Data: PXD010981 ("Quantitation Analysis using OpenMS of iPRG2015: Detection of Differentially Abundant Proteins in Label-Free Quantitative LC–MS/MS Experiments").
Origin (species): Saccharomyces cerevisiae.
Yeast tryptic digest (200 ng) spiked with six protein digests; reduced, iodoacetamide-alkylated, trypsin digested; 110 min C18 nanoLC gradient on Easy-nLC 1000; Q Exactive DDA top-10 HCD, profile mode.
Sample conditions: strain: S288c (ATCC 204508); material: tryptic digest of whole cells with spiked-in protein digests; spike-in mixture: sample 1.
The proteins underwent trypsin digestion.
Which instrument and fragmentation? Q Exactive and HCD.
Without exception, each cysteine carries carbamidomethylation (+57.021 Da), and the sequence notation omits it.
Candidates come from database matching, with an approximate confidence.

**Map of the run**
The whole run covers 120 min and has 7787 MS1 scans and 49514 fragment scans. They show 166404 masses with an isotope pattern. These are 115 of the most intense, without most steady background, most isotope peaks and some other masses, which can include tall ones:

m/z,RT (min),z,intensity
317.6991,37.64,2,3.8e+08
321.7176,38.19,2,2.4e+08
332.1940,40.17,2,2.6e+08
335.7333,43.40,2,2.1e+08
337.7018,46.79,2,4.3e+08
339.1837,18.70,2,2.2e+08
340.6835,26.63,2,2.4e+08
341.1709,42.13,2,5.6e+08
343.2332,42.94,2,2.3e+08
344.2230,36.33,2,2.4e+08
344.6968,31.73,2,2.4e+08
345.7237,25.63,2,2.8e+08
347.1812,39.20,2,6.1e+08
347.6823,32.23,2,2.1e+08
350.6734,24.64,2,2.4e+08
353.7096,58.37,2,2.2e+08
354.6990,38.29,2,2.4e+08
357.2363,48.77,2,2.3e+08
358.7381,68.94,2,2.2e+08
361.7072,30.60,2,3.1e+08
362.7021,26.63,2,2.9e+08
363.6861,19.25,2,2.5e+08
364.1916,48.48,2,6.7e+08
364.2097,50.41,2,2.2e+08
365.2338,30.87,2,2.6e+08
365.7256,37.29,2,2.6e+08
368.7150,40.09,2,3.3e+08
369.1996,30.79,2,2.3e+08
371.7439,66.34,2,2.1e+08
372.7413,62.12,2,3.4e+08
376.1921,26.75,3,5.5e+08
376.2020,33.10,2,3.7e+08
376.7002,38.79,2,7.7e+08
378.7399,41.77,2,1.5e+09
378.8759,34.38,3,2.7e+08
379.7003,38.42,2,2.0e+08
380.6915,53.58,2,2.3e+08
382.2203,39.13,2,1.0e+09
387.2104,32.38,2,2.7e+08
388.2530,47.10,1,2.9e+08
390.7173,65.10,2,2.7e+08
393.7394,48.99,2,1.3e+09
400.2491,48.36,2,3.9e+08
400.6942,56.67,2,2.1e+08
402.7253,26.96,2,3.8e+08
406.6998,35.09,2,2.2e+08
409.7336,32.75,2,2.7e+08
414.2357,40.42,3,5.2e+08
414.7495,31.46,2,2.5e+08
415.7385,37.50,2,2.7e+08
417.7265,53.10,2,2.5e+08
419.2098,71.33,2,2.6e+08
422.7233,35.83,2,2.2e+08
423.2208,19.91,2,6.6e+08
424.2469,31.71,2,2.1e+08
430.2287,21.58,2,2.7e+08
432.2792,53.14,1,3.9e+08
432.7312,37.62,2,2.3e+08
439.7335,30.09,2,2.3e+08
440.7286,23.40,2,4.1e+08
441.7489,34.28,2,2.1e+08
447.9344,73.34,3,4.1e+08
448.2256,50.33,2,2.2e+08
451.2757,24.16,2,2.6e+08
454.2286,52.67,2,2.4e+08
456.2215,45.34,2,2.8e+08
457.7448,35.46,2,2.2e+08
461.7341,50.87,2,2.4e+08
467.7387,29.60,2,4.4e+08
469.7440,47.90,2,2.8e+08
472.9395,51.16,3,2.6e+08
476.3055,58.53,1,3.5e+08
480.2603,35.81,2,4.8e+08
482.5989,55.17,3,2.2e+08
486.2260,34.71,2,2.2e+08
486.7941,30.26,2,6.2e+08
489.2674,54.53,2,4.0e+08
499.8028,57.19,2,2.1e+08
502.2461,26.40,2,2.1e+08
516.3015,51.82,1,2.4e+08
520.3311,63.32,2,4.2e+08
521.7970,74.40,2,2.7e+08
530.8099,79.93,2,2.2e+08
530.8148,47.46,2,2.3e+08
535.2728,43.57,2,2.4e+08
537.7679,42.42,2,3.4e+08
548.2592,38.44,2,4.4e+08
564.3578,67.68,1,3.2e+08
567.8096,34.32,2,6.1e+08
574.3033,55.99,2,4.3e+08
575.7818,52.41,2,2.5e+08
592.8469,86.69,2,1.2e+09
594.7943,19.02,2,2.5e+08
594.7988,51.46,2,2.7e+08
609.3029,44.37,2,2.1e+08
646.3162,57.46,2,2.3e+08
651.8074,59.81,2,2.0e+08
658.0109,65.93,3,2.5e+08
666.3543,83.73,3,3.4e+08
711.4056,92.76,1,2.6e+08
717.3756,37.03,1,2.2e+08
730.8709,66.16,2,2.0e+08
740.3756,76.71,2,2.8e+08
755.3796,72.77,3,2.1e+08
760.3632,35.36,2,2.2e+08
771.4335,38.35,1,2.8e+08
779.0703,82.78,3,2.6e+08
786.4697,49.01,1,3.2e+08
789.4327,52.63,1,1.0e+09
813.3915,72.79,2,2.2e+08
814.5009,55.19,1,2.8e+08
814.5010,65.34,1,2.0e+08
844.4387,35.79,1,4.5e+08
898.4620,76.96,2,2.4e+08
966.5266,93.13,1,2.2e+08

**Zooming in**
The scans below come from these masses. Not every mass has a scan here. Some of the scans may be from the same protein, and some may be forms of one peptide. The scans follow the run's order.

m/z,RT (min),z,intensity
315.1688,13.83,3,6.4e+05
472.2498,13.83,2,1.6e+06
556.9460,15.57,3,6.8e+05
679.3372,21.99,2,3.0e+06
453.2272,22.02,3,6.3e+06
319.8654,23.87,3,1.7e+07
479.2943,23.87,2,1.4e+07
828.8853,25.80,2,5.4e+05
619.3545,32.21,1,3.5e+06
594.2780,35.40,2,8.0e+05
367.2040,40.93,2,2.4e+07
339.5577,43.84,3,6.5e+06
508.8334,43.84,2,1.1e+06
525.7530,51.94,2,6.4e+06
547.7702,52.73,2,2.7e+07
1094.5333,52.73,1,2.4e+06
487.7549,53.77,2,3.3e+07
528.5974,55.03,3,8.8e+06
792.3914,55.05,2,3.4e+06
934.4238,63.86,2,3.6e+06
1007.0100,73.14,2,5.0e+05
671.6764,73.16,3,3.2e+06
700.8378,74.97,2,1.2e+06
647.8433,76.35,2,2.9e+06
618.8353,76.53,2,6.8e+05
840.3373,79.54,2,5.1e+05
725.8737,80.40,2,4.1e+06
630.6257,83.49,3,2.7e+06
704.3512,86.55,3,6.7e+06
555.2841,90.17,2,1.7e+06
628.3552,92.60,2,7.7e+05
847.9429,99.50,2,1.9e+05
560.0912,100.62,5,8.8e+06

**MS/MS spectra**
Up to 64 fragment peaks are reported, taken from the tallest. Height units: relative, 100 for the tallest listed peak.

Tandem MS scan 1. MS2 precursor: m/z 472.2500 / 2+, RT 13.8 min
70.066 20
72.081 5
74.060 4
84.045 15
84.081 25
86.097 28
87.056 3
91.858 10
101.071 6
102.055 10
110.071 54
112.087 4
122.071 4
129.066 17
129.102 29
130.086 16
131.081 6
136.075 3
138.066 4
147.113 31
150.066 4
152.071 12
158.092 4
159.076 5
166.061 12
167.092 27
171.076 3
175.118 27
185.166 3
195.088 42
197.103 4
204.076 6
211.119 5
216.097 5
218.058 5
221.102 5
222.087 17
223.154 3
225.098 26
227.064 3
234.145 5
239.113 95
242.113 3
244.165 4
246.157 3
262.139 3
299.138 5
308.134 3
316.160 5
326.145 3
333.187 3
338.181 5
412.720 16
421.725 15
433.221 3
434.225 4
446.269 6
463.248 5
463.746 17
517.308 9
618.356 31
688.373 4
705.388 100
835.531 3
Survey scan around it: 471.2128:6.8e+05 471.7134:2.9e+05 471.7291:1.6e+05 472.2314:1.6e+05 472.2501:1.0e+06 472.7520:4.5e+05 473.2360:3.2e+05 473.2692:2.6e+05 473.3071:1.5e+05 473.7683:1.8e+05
Call: THSTAISAR
How sure: very strong
Alternative assignments: nothing close
From: Phenylalanine--tRNA ligase alpha subunit (FRS2, P15625)
Matched peaks:
a1 74.060
immonium L/I 86.097
immonium H 110.071
immonium R-NH3 112.087
internal SA-CO 131.081
y1-NH3 158.092
internal SA 159.076
y1 175.118
internal HS-CO 197.103
a2 211.119
b2-H2O 221.102
internal HS 225.098
b2 239.113
y2 246.157
b3-H2O 308.134
y3-NH3 316.160
b3 326.145
y3 333.187
y8-H2O^2 412.720
y8^2 421.725
y4 446.269
p-H2O^2 463.248
y5 517.308
y6 618.356
y7 705.388

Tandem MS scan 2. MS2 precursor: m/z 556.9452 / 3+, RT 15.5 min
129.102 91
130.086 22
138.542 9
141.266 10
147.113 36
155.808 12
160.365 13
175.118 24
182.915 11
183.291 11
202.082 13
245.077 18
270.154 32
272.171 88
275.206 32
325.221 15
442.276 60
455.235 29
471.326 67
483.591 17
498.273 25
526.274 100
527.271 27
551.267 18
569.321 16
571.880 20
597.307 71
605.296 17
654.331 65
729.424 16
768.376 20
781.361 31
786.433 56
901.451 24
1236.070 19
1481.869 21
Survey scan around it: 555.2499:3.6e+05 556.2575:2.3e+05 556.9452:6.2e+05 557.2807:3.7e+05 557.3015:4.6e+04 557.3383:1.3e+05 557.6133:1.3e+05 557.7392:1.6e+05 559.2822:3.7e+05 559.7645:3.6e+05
Call: RPNSAAGNDGEEPVKK
How sure: very strong
Alternative assignments: nothing close
From: Nucleolar protein 6 (NOP6, Q07623)
Matched peaks:
y1-H2O 129.102
y1-NH3 130.086
y1 147.113
internal NS 202.082
y2 275.206
internal PVK 325.221
b4 455.235
y4 471.326
b5 526.274
p-NH3^3 551.267
b6 597.307
b7 654.331
y6 729.424
b8 768.376
y7 786.433
y8 901.451

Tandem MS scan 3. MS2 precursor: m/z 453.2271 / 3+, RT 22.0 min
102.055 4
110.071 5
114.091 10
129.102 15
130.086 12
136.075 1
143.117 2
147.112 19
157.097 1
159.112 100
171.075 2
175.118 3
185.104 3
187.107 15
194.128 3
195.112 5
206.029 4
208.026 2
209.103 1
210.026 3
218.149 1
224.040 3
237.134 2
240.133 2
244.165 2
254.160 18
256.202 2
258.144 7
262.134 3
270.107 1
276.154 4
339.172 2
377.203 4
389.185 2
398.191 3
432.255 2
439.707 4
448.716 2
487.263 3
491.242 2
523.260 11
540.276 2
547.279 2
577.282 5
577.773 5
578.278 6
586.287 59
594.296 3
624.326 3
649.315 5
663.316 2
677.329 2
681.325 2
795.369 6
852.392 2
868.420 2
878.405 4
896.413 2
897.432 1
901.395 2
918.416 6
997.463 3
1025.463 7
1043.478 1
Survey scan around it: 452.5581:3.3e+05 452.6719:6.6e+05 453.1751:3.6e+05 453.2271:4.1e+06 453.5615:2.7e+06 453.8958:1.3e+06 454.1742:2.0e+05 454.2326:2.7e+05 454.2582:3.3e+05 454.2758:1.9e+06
Call: SVPRPGDASNTEK
How sure: very strong
Alternative assignments: nothing close
From: Ribulose-phosphate 3-epimerase (RPE1, P46969)
Matched peaks:
immonium E 102.055
y1-H2O 129.102
y1-NH3 130.086
y1 147.112
a2 159.112
b2 187.107
internal PR 254.160
y2-H2O 258.144
internal PGD 270.107
y2 276.154
y3 377.203
y4 491.242
internal PRPGD 523.260
y11-H2O^2 577.282
y11-NH3^2 577.773
y5 578.278
y11^2 586.287
internal PRPGDA 594.296
y6 649.315
y9-NH3 901.395
y9 918.416

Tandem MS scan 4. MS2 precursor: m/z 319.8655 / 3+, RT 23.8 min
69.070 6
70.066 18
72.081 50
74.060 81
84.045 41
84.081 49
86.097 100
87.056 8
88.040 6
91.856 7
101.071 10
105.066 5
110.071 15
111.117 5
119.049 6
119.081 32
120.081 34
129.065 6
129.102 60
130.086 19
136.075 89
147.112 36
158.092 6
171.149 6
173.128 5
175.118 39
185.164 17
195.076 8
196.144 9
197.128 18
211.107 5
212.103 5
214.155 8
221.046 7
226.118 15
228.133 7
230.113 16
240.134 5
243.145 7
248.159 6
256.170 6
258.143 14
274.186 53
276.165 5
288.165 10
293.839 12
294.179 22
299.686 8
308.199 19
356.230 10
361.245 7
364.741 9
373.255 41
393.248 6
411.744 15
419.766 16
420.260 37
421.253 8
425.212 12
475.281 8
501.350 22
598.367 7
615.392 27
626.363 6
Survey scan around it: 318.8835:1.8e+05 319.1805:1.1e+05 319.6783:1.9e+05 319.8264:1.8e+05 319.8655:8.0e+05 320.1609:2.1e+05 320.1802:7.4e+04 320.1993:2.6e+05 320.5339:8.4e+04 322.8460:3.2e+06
Call: TQINKVVR
How sure: very strong
Alternative assignments: nothing close
From: Ovalbumin (SERPINB14, P01012, Gallus gallus), a common contaminant
Matched peaks:
immonium V 72.081
a1 74.060
immonium Q-NH3 84.045
immonium K-NH3 84.081
immonium L/I 86.097
immonium N 87.056
immonium Q 101.071
y1-NH3 158.092
y1 175.118
b2-H2O 212.103
internal IN 228.133
b2 230.113
internal NK 243.145
y2 274.186
y5-NH3^2 299.686
y5^2 308.199
y3-NH3 356.230
y6^2 364.741
y3 373.255
y7-NH3^2 420.260
y4 501.350
y5-NH3 598.367
y5 615.392

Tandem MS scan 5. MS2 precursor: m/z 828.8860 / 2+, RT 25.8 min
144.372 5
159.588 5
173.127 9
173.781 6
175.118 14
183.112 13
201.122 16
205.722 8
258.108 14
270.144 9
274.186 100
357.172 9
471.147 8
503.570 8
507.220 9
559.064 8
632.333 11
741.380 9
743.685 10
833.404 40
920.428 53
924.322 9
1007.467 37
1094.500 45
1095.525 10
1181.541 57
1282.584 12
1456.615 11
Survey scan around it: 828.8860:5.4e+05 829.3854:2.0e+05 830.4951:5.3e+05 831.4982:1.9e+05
Call: VTSSTSSSSSNGSVDVR
How sure: very strong
Alternative assignments: nothing close
From: Carboxypeptidase Y-deficient protein 8 (PEP8, P40335)
Matched peaks:
a2 173.127
y1 175.118
b2-H2O 183.112
b2 201.122
b3-H2O 270.144
y2 274.186
b4-H2O 357.172
y6 632.333
y8 833.404
y9 920.428
y10 1007.467
y11 1094.500
y12 1181.541
y13 1282.584

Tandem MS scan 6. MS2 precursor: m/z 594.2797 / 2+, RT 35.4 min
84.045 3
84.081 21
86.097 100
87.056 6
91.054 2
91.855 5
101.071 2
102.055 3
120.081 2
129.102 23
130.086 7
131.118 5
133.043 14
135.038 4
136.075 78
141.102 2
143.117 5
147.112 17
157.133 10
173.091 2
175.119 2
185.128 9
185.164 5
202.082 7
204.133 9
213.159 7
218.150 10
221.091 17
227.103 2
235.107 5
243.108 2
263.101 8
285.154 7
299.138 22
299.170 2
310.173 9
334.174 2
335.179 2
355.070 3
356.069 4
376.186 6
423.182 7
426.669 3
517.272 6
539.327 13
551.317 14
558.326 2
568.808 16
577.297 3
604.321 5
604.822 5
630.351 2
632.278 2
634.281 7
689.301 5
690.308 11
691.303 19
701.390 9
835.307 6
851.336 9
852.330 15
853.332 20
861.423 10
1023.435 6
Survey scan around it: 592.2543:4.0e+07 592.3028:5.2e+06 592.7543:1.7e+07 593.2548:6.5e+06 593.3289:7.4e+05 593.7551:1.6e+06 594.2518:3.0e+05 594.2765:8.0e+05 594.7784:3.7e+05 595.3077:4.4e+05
Call: YYCALNQQK
How sure: very strong
Alternative assignments: nothing close
From: YAP1-binding protein 1 (YBP1, P38315)
Matched peaks:
immonium Q-NH3 84.045
immonium K-NH3 84.081
immonium L/I 86.097
immonium N 87.056
immonium Q 101.071
y1-H2O 129.102
y1-NH3 130.086
immonium C(cam) 133.043
immonium Y 136.075
y1 147.112
a2 299.138
internal ALN 299.170
y4 517.272
y5 630.351
y6 701.390
y7 861.423
b8-H2O 1023.435

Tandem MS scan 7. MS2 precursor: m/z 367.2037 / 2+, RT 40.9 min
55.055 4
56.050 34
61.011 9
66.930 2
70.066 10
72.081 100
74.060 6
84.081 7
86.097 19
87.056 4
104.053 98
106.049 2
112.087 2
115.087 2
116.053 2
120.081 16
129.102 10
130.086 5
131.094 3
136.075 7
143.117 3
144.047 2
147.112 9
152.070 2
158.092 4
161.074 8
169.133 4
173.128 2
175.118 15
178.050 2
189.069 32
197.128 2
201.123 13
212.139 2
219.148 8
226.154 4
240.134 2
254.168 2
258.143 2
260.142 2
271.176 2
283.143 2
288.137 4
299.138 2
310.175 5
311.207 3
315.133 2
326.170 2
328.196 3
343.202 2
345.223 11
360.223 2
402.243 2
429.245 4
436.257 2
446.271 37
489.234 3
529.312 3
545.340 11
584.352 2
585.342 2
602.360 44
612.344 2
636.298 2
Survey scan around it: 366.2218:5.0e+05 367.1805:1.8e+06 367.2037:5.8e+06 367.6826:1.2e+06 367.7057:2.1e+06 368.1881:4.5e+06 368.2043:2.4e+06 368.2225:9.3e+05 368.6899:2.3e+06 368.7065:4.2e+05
Call: MGVTGLR
How sure: very strong
Alternative assignments: nothing close
From: Phenylalanine--tRNA ligase alpha subunit (FRS2, P15625)
Matched peaks:
immonium V 72.081
immonium T 74.060
immonium L/I 86.097
immonium M 104.053
immonium R-NH3 112.087
y1-NH3 158.092
a2 161.074
internal VT-CO 173.128
y1 175.118
b2 189.069
internal VT 201.123
internal GVT-H2O 240.134
internal GVT 258.143
a3 260.142
y2-NH3 271.176
b3 288.137
y3-NH3 328.196
y3 345.223
y4-NH3 429.245
y4 446.271
y5 545.340
y6-H2O 584.352
y6 602.360

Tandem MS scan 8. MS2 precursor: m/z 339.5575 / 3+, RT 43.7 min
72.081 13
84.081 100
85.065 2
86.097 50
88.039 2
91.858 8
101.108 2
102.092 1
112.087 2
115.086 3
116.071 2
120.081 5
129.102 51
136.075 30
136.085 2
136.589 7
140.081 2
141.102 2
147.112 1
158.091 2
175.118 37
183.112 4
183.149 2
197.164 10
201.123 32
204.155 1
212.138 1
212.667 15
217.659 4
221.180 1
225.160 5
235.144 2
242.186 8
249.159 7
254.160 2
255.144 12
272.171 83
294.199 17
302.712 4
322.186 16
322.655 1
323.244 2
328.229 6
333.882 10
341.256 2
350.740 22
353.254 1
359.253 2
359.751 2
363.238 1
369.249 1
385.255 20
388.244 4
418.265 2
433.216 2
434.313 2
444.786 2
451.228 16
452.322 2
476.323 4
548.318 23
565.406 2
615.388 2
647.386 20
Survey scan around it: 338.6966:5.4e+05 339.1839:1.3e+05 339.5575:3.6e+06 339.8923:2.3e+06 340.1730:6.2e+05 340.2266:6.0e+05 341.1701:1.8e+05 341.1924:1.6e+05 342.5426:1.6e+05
Call: KIKVYLPR
How sure: very strong
Alternative assignments: nothing close
From: Ovalbumin (SERPINB14, P01012, Gallus gallus), a common contaminant
Matched peaks:
immonium V 72.081
immonium K-NH3 84.081
immonium L/I 86.097
a1 101.108
immonium R-NH3 112.087
immonium Y 136.075
y2^2 136.589
y1-NH3 158.091
y1 175.118
b2-NH3 225.160
b2 242.186
y2-H2O 254.160
y2-NH3 255.144
y2 272.171
p-NH3^3 333.882
internal IKV 341.256
b3-NH3 353.254
y3 385.255
y6^2 388.244
y7^2 444.786
b4-NH3 452.322
y4 548.318
b5-NH3 615.388
y5 647.386

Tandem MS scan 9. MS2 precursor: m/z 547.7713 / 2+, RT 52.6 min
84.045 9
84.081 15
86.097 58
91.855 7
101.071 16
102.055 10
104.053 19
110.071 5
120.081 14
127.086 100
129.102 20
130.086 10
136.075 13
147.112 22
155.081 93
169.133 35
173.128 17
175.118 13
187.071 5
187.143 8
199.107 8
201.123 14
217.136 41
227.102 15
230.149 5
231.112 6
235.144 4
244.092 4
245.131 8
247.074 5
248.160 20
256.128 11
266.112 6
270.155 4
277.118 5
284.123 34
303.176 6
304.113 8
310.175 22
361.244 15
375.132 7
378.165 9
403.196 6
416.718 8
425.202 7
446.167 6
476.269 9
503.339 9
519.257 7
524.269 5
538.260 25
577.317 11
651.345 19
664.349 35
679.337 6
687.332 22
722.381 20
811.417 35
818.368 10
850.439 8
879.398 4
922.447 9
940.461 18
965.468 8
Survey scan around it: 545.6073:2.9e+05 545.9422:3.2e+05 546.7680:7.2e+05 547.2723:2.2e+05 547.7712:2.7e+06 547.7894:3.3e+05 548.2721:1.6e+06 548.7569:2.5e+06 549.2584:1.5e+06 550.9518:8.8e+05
Call: GPEFSTDLTK
How sure: very strong
Alternative assignments: nothing close
From: Phenylalanine--tRNA ligase alpha subunit (FRS2, P15625)
Matched peaks:
immonium E-H2O 84.045
immonium K-NH3 84.081
immonium L/I 86.097
immonium E 102.055
immonium F 120.081
a2 127.086
y1-H2O 129.102
y1-NH3 130.086
y1 147.112
b2 155.081
internal PE-CO 199.107
internal PE 227.102
y2-H2O 230.149
y2 248.160
a3 256.128
b3-H2O 266.112
internal EF 277.118
b3 284.123
internal STD 304.113
y3 361.244
y4 476.269
y9^2 519.257
y5 577.317
y6 664.349
y7 811.417
y8-H2O 922.447
y8 940.461

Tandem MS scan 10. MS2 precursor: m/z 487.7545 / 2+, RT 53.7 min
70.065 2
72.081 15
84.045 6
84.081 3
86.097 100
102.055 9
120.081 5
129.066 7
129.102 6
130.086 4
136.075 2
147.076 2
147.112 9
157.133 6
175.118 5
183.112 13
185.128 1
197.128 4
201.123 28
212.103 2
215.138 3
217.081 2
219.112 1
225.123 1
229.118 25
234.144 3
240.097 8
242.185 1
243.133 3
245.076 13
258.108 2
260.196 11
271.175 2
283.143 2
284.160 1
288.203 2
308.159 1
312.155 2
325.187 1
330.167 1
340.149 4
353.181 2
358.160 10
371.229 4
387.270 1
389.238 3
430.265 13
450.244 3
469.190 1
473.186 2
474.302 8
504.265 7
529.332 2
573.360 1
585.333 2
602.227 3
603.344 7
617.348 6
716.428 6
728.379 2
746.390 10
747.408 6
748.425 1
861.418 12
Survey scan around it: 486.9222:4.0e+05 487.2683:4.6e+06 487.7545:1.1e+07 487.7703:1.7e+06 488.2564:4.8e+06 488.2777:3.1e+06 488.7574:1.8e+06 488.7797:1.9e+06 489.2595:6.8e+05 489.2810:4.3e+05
Call: LDELDEIK
How sure: weak
Alternative assignments: IDELDELK [weak]
The I/L forms fit the peaks equally well.
From: Phenylalanine--tRNA ligase alpha subunit (FRS2, P15625) (or a close relative)
Matched peaks (first sequence):
immonium E-H2O 84.045
immonium K-NH3 84.081
immonium L/I 86.097
immonium E 102.055
y1-H2O 129.102
y1-NH3 130.086
y1 147.112
a2 201.123
internal EL-CO 215.138
internal DE-CO 217.081
internal EL-H2O 225.123
b2 229.118
y2-H2O 242.185
internal EL 243.133
internal DE 245.076
y2 260.196
a3 330.167
b3-H2O 340.149
b3 358.160
y3-H2O 371.229
y3 389.238
internal DELD 473.186
y4 504.265
y5 617.348
y6-H2O 728.379
y6 746.390
y7 861.418

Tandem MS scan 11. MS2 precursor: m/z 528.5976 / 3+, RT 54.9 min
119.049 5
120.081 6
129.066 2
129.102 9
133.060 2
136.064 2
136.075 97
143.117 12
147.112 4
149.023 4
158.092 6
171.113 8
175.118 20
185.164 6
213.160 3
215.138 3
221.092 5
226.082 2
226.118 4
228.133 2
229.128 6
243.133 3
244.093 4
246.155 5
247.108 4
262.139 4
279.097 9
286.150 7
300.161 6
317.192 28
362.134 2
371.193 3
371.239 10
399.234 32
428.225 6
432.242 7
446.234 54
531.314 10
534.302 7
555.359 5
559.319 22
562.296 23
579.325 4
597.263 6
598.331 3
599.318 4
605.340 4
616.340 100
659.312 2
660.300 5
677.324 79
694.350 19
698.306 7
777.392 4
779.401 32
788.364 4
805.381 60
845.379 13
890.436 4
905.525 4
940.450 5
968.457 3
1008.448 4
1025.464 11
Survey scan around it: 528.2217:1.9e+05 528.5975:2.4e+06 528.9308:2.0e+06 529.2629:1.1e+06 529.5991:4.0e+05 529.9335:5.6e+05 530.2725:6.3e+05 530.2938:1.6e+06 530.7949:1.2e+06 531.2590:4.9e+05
Call: REIYDQYGLEAAR
How sure: very strong
Alternative assignments: nothing close
From: Protein SIS1 (SIS1, P25294)
Matched peaks:
immonium Y 136.075
internal GL-CO 143.117
y1-NH3 158.092
internal GL 171.113
y1 175.118
internal EI-CO 215.138
internal YG 221.092
y2-NH3 229.128
internal EI 243.133
internal DQ 244.093
y2 246.155
internal YD 279.097
b2 286.150
y6-NH3^2 300.161
y3 317.192
internal GLEA 371.193
a3 371.239
b3 399.234
y4-H2O 428.225
y4 446.234
a4 534.302
y5 559.319
b4 562.296
y6-H2O 598.331
y6-NH3 599.318
y6 616.340
b5-H2O 659.312
b5-NH3 660.300
b5 677.324
a6 777.392
y7 779.401
b6 805.381
y8-NH3 890.436
b8-NH3 1008.448
b8 1025.464

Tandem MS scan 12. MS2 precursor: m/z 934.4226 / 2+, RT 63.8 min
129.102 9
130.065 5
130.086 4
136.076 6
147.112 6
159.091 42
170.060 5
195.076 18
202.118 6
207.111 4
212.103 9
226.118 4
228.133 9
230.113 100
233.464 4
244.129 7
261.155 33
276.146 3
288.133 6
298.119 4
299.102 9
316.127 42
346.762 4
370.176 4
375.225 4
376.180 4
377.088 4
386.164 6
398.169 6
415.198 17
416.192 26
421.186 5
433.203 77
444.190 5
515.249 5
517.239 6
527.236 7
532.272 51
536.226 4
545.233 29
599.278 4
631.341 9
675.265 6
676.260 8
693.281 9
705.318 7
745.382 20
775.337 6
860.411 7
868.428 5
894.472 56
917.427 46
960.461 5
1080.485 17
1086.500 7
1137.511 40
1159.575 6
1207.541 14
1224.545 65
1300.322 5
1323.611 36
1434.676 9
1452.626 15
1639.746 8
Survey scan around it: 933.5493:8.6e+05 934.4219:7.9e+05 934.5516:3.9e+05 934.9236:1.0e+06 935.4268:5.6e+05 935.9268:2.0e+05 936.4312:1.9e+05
Call: TQWEVSGYGDNVVGDNK
How sure: very strong
Alternative assignments: nothing close
From: Dolichyl-phosphate-mannose--protein mannosyltransferase 2 (PMT2, P31382)
Matched peaks:
y1-H2O 129.102
y1-NH3 130.086
immonium Y 136.076
y1 147.112
immonium W 159.091
a2 202.118
b2-H2O 212.103
b2 230.113
y2-NH3 244.129
y2 261.155
internal WE-CO 288.133
internal WE-H2O 298.119
internal WE 316.127
y3 376.180
internal GDNV 386.164
internal WEV 415.198
b3 416.192
y4 433.203
internal QWE 444.190
y5-NH3 515.249
a4 517.239
y5 532.272
b4 545.233
y6 631.341
y7 745.382
y8 860.411
y9 917.427
y10 1080.485
y11 1137.511
y12 1224.545
y13 1323.611

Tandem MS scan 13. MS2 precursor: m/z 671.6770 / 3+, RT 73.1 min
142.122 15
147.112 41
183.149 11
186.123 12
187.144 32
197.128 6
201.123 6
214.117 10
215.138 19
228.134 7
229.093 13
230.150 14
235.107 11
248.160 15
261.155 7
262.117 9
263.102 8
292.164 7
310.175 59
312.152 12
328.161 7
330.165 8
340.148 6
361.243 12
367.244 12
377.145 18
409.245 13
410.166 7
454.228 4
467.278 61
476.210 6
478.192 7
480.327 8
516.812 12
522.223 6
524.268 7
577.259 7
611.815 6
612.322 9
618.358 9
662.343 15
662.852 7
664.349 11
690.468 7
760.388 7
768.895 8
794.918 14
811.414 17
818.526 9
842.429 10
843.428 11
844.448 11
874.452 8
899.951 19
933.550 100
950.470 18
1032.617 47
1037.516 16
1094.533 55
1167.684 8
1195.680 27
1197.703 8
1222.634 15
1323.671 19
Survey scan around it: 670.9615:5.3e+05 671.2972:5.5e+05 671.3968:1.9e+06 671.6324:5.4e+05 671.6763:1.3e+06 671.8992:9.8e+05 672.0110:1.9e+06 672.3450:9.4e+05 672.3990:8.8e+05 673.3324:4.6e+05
Relative to scan 9, the neutral mass is about 918.48 Da heavier. Recurring here: that scan's y1, y2, y3, y6 and y7.
Call: ITDFNVTKGPEFSTDLTK
How sure: very strong
Alternative assignments: nothing close
From: Phenylalanine--tRNA ligase alpha subunit (FRS2, P15625)
Matched peaks:
y1 147.112
a2 187.144
b2-H2O 197.128
b2 215.138
y2-H2O 230.150
y2 248.160
b3-H2O 312.152
b3 330.165
y3 361.243
internal DFN 377.145
internal DFNV 476.210
internal TDFN 478.192
y11^2 611.815
y12^2 662.343
y6 664.349
y14^2 768.895
y7 811.414
y15^2 842.429
y16^2 899.951
y17^2 950.470
y9 1037.516
y10 1094.533
y11 1222.634
y12 1323.671

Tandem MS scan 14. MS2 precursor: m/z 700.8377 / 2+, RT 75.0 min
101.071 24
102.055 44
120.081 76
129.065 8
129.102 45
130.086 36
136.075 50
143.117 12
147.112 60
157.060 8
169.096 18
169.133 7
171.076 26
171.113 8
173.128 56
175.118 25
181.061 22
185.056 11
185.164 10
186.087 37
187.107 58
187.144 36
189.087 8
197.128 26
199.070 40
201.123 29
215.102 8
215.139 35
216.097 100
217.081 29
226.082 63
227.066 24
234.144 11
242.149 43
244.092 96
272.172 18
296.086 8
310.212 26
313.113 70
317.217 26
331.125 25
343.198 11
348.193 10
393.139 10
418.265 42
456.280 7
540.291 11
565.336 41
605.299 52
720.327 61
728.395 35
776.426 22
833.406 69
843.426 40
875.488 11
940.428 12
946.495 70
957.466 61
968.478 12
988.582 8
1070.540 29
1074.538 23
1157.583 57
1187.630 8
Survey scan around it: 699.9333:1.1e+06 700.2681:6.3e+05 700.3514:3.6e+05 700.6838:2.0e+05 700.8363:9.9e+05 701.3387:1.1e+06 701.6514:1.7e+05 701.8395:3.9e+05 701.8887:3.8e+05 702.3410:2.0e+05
Call: NESLNDYFTGIK
How sure: very strong
Alternative assignments: nothing close
From: YAP1-binding protein 1 (YBP1, P38315)
Matched peaks:
immonium E 102.055
immonium F 120.081
y1-H2O 129.102
y1-NH3 130.086
immonium Y 136.075
internal GI-CO 143.117
y1 147.112
internal GI 171.113
internal SL-CO 173.128
internal ES-CO 189.087
internal ES-H2O 199.070
internal SL 201.123
a2 216.097
internal ES 217.081
b2-H2O 226.082
b2-NH3 227.066
b2 244.092
b3-H2O 313.113
y3 317.217
b3 331.125
internal NDY 393.139
y4 418.265
y5 565.336
y6 728.395
y7 843.426
y8-NH3 940.428
y8 957.466
y9 1070.540
y10 1157.583

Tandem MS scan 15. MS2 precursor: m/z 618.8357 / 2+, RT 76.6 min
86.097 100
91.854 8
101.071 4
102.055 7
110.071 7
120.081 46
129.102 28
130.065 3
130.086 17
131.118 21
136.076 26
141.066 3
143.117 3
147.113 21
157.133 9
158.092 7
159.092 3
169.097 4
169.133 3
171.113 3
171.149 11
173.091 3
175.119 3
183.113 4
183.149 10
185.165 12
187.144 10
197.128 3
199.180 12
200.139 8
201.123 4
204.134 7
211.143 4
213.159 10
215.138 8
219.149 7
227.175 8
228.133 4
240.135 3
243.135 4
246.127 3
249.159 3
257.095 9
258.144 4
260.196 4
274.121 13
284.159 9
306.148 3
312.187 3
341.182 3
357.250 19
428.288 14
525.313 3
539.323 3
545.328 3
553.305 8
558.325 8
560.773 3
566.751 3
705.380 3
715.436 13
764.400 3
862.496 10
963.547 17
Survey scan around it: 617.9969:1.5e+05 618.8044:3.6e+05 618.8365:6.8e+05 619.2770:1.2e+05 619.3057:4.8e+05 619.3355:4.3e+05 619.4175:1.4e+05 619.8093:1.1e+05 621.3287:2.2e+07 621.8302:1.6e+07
Call: LCTFGISTPIK
How sure: very strong
Alternative assignments: nothing close
From: YAP1-binding protein 1 (YBP1, P38315)
Matched peaks:
immonium L/I 86.097
immonium F 120.081
y1-H2O 129.102
y1-NH3 130.086
internal GI-CO 143.117
y1 147.113
internal GI 171.113
internal IS-H2O 183.113
internal PI-CO 183.149
internal IS 201.123
internal PI 211.143
internal GIS-H2O 240.135
a2 246.127
internal GIS 258.144
y2 260.196
b2 274.121
y3 357.250
y5 545.328
y7 715.436
y8 862.496
y9 963.547

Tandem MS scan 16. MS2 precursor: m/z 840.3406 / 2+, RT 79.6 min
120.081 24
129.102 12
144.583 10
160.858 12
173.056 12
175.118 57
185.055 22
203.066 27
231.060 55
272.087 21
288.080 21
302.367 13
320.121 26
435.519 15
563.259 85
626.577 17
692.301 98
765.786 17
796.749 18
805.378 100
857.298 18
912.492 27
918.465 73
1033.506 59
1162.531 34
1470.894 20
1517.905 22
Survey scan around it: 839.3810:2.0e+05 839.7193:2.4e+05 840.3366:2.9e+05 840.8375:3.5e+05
Call: DDGDDEDLLECLDR
How sure: very strong
Alternative assignments: nothing close
From: Exosome complex component MTR3 (MTR3, P48240)
Matched peaks:
internal DG 173.056
y1 175.118
a2 203.066
b2 231.060
b3 288.080
y4 563.259
y5 692.301
y6 805.378
y7 918.465
y8 1033.506
y9 1162.531

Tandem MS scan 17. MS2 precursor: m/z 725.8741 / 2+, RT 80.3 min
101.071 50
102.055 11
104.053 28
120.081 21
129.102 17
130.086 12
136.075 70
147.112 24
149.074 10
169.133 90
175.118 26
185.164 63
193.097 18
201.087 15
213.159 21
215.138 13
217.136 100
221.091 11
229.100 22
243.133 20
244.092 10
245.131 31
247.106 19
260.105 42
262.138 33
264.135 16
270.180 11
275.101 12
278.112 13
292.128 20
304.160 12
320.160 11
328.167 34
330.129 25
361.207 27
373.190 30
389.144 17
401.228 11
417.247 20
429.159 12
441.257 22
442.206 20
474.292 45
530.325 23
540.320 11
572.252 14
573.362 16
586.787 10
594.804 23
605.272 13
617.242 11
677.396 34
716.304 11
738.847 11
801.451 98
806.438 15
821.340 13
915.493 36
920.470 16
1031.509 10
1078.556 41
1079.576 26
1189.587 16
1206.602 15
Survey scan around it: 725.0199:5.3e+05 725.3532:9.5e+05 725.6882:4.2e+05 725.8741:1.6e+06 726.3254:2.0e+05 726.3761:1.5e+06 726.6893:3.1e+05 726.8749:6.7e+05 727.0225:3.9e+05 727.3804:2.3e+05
Call: IMQYNPMVIVDK
How sure: very strong
Alternative assignments: nothing close
From: Glucosamine 6-phosphate N-acetyltransferase (GNA1, P43577)
Matched peaks:
immonium Q 101.071
immonium M 104.053
y1-H2O 129.102
y1-NH3 130.086
immonium Y 136.075
y1 147.112
internal VI-CO 185.164
internal VI 213.159
a2 217.136
internal PM 229.100
b2 245.131
internal MQ 260.105
y2 262.138
internal QY-CO 264.135
internal YN 278.112
internal QY 292.128
internal PMV 328.167
y3 361.207
b3 373.190
y7^2 401.228
y4 474.292
internal PMVIV 540.320
y5 573.362
y10-H2O^2 594.804
y7 801.451
y8 915.493
y9 1078.556
y10-NH3 1189.587

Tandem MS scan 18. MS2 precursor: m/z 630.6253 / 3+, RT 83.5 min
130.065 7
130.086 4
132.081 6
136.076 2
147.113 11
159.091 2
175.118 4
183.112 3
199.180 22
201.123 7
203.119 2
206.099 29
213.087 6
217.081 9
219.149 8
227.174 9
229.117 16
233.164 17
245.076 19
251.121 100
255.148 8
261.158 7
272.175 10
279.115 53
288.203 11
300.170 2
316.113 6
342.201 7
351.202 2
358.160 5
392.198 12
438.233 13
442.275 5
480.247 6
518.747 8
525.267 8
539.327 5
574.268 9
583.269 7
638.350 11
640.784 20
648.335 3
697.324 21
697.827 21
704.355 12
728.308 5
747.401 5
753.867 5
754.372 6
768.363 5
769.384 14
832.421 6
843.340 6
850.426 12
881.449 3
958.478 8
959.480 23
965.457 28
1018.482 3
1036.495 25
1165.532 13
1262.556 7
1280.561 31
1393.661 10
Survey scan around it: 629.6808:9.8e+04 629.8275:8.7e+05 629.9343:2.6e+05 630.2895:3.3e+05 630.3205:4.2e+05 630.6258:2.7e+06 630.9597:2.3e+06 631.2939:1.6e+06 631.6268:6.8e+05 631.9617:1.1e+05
Call: none found

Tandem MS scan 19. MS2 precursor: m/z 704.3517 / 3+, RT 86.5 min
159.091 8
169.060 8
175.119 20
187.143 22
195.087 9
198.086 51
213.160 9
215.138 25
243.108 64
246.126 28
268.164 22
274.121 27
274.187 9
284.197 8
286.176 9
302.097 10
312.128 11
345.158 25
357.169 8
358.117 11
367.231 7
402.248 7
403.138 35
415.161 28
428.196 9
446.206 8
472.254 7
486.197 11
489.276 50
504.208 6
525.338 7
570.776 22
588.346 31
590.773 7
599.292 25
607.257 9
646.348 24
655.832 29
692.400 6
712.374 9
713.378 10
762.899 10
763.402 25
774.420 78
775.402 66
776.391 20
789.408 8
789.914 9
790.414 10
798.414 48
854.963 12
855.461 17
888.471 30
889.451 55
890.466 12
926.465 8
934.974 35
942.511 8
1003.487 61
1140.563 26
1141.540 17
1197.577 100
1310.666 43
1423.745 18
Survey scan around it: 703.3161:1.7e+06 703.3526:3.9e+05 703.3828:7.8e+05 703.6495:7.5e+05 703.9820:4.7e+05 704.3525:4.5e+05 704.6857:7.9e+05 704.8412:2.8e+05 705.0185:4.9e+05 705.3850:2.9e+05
Call: no reliable match

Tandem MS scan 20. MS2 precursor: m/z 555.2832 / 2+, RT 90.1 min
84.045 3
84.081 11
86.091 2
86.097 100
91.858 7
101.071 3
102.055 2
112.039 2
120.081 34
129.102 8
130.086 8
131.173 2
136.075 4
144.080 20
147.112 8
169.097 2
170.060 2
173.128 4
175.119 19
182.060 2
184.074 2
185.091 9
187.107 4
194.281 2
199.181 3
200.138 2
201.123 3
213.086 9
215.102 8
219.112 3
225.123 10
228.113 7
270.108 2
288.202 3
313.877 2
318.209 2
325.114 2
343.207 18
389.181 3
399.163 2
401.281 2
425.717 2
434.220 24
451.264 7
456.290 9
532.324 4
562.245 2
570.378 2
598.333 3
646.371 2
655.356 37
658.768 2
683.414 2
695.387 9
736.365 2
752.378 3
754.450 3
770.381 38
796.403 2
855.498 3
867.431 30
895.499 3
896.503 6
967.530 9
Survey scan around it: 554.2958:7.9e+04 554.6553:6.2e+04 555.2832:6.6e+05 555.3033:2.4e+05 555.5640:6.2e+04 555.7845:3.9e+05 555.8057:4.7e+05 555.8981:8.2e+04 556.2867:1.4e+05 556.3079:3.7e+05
Call: [+42.0106]-SLPDGFYIR
How sure: very strong
Alternative assignments: nothing close
From: Glucosamine 6-phosphate N-acetyltransferase (GNA1, P43577)
Matched peaks:
immonium L/I 86.097
a1 102.055
immonium F 120.081
immonium Y 136.075
y1 175.119
internal PD-CO 185.091
internal PD 213.086
b2-H2O 225.123
internal PDG 270.108
y2 288.202
y7^2 434.220
y3 451.264
y4 598.333
y5 655.356
y6-H2O 752.378
y6 770.381
y7 867.431

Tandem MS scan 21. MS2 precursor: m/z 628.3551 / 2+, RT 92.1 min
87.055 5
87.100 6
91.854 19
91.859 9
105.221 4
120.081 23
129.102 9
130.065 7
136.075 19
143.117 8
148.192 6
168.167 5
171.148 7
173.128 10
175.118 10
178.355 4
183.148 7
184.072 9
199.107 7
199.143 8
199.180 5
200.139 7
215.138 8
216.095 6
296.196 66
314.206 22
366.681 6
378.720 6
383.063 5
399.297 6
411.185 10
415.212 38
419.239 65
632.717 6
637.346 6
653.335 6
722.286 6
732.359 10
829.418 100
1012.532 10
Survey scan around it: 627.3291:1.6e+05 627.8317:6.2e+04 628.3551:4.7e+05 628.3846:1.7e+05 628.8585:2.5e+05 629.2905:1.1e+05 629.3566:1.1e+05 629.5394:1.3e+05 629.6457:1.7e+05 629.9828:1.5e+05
Call: LSLLPPTDPFR
How sure: very strong
Alternative assignments: nothing close
From: U3 small nucleolar ribonucleoprotein protein IMP3 (IMP3, P32899)
Matched peaks:
immonium F 120.081
a2 173.128
y1 175.118
internal PT 199.107
b3-H2O 296.196
b3 314.206
y6^2 366.681
internal PPTD 411.185
y7^2 415.212
y3 419.239
y6 732.359
y7 829.418

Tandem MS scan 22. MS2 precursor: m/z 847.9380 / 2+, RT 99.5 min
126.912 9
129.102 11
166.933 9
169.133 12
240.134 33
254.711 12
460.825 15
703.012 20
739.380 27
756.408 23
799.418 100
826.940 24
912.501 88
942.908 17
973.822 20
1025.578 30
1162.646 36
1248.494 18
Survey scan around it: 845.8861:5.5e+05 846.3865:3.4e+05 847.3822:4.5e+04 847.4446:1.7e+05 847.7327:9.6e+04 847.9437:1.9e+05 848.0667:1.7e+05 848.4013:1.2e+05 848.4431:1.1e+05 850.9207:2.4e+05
Call: no confident match

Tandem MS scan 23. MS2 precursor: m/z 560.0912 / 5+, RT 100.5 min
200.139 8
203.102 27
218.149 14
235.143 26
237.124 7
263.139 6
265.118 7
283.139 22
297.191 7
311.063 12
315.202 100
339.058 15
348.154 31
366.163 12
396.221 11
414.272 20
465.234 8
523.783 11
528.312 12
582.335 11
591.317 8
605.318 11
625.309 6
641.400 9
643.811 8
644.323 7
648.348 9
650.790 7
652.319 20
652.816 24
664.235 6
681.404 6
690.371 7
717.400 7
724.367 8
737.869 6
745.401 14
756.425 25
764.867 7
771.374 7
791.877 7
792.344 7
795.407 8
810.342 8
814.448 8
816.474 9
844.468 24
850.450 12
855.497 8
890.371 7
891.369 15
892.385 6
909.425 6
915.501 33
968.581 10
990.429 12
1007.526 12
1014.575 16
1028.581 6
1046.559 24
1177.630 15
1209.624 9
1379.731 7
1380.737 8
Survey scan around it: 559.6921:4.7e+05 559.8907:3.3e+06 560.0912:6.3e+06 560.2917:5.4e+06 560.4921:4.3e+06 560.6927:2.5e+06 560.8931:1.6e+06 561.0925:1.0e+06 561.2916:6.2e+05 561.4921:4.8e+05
Call: no reliable match

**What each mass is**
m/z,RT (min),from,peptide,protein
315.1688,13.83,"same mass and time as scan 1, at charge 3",THSTAISAR,FRS2
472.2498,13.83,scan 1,THSTAISAR,FRS2
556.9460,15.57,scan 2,RPNSAAGNDGEEPVKK,NOP6
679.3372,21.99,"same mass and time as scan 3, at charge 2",SVPRPGDASNTEK,RPE1
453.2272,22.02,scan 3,SVPRPGDASNTEK,RPE1
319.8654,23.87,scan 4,TQINKVVR,"SERPINB14 of Gallus gallus, a contaminant"
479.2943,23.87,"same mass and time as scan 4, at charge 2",TQINKVVR,"SERPINB14 of Gallus gallus, a contaminant"
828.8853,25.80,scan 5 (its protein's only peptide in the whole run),VTSSTSSSSSNGSVDVR,PEP8 (rests on one peptide)
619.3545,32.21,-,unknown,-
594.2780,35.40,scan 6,YYCALNQQK,YBP1
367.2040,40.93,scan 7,MGVTGLR,FRS2
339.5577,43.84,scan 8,KIKVYLPR,"SERPINB14 of Gallus gallus, a contaminant"
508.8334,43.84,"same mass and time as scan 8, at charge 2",KIKVYLPR,"SERPINB14 of Gallus gallus, a contaminant"
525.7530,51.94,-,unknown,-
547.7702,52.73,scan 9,GPEFSTDLTK,FRS2
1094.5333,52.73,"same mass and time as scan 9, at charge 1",GPEFSTDLTK,FRS2
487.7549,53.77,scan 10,LDELDEIK (I or L uncertain),FRS2 (or a close relative)
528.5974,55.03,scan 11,REIYDQYGLEAAR,SIS1
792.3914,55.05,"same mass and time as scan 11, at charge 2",REIYDQYGLEAAR,SIS1
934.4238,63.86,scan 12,TQWEVSGYGDNVVGDNK,PMT2
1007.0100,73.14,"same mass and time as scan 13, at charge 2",ITDFNVTKGPEFSTDLTK,FRS2
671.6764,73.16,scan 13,ITDFNVTKGPEFSTDLTK,FRS2
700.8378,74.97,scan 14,NESLNDYFTGIK,YBP1
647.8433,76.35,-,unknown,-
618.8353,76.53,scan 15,LCTFGISTPIK,YBP1
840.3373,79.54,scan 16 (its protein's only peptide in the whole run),DDGDDEDLLECLDR,MTR3 (rests on one peptide)
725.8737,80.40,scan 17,IMQYNPMVIVDK,GNA1
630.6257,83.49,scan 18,unknown,-
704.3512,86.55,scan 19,unknown,-
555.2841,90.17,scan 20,[+42.0106]-SLPDGFYIR,GNA1
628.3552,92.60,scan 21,LSLLPPTDPFR,IMP3
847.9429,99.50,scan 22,unknown,-
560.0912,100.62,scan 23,unknown,-

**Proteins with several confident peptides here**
- Scans 1, 7, 9, 10 and 13: 5 peptides of Phenylalanine--tRNA ligase alpha subunit (FRS2, P15625). These scans cover residues 12-19, 173-190, 330-338 and 400-406 of its 503 residues. 1 of the peptides could also come from a close relative.
- Scans 4 and 8: 2 peptides of Ovalbumin (SERPINB14, P01012, Gallus gallus), a common contaminant. These scans cover residues 52-59 and 278-285 of its 386 residues.
- Scans 6, 14 and 15: 3 peptides of YAP1-binding protein 1 (YBP1, P38315). These scans cover residues 278-288, 298-306 and 663-674 of its 674 residues.
- Scans 17 and 20: 2 peptides of Glucosamine 6-phosphate N-acetyltransferase (GNA1, P43577). These scans cover residues 2-10 and 59-70 of its 159 residues.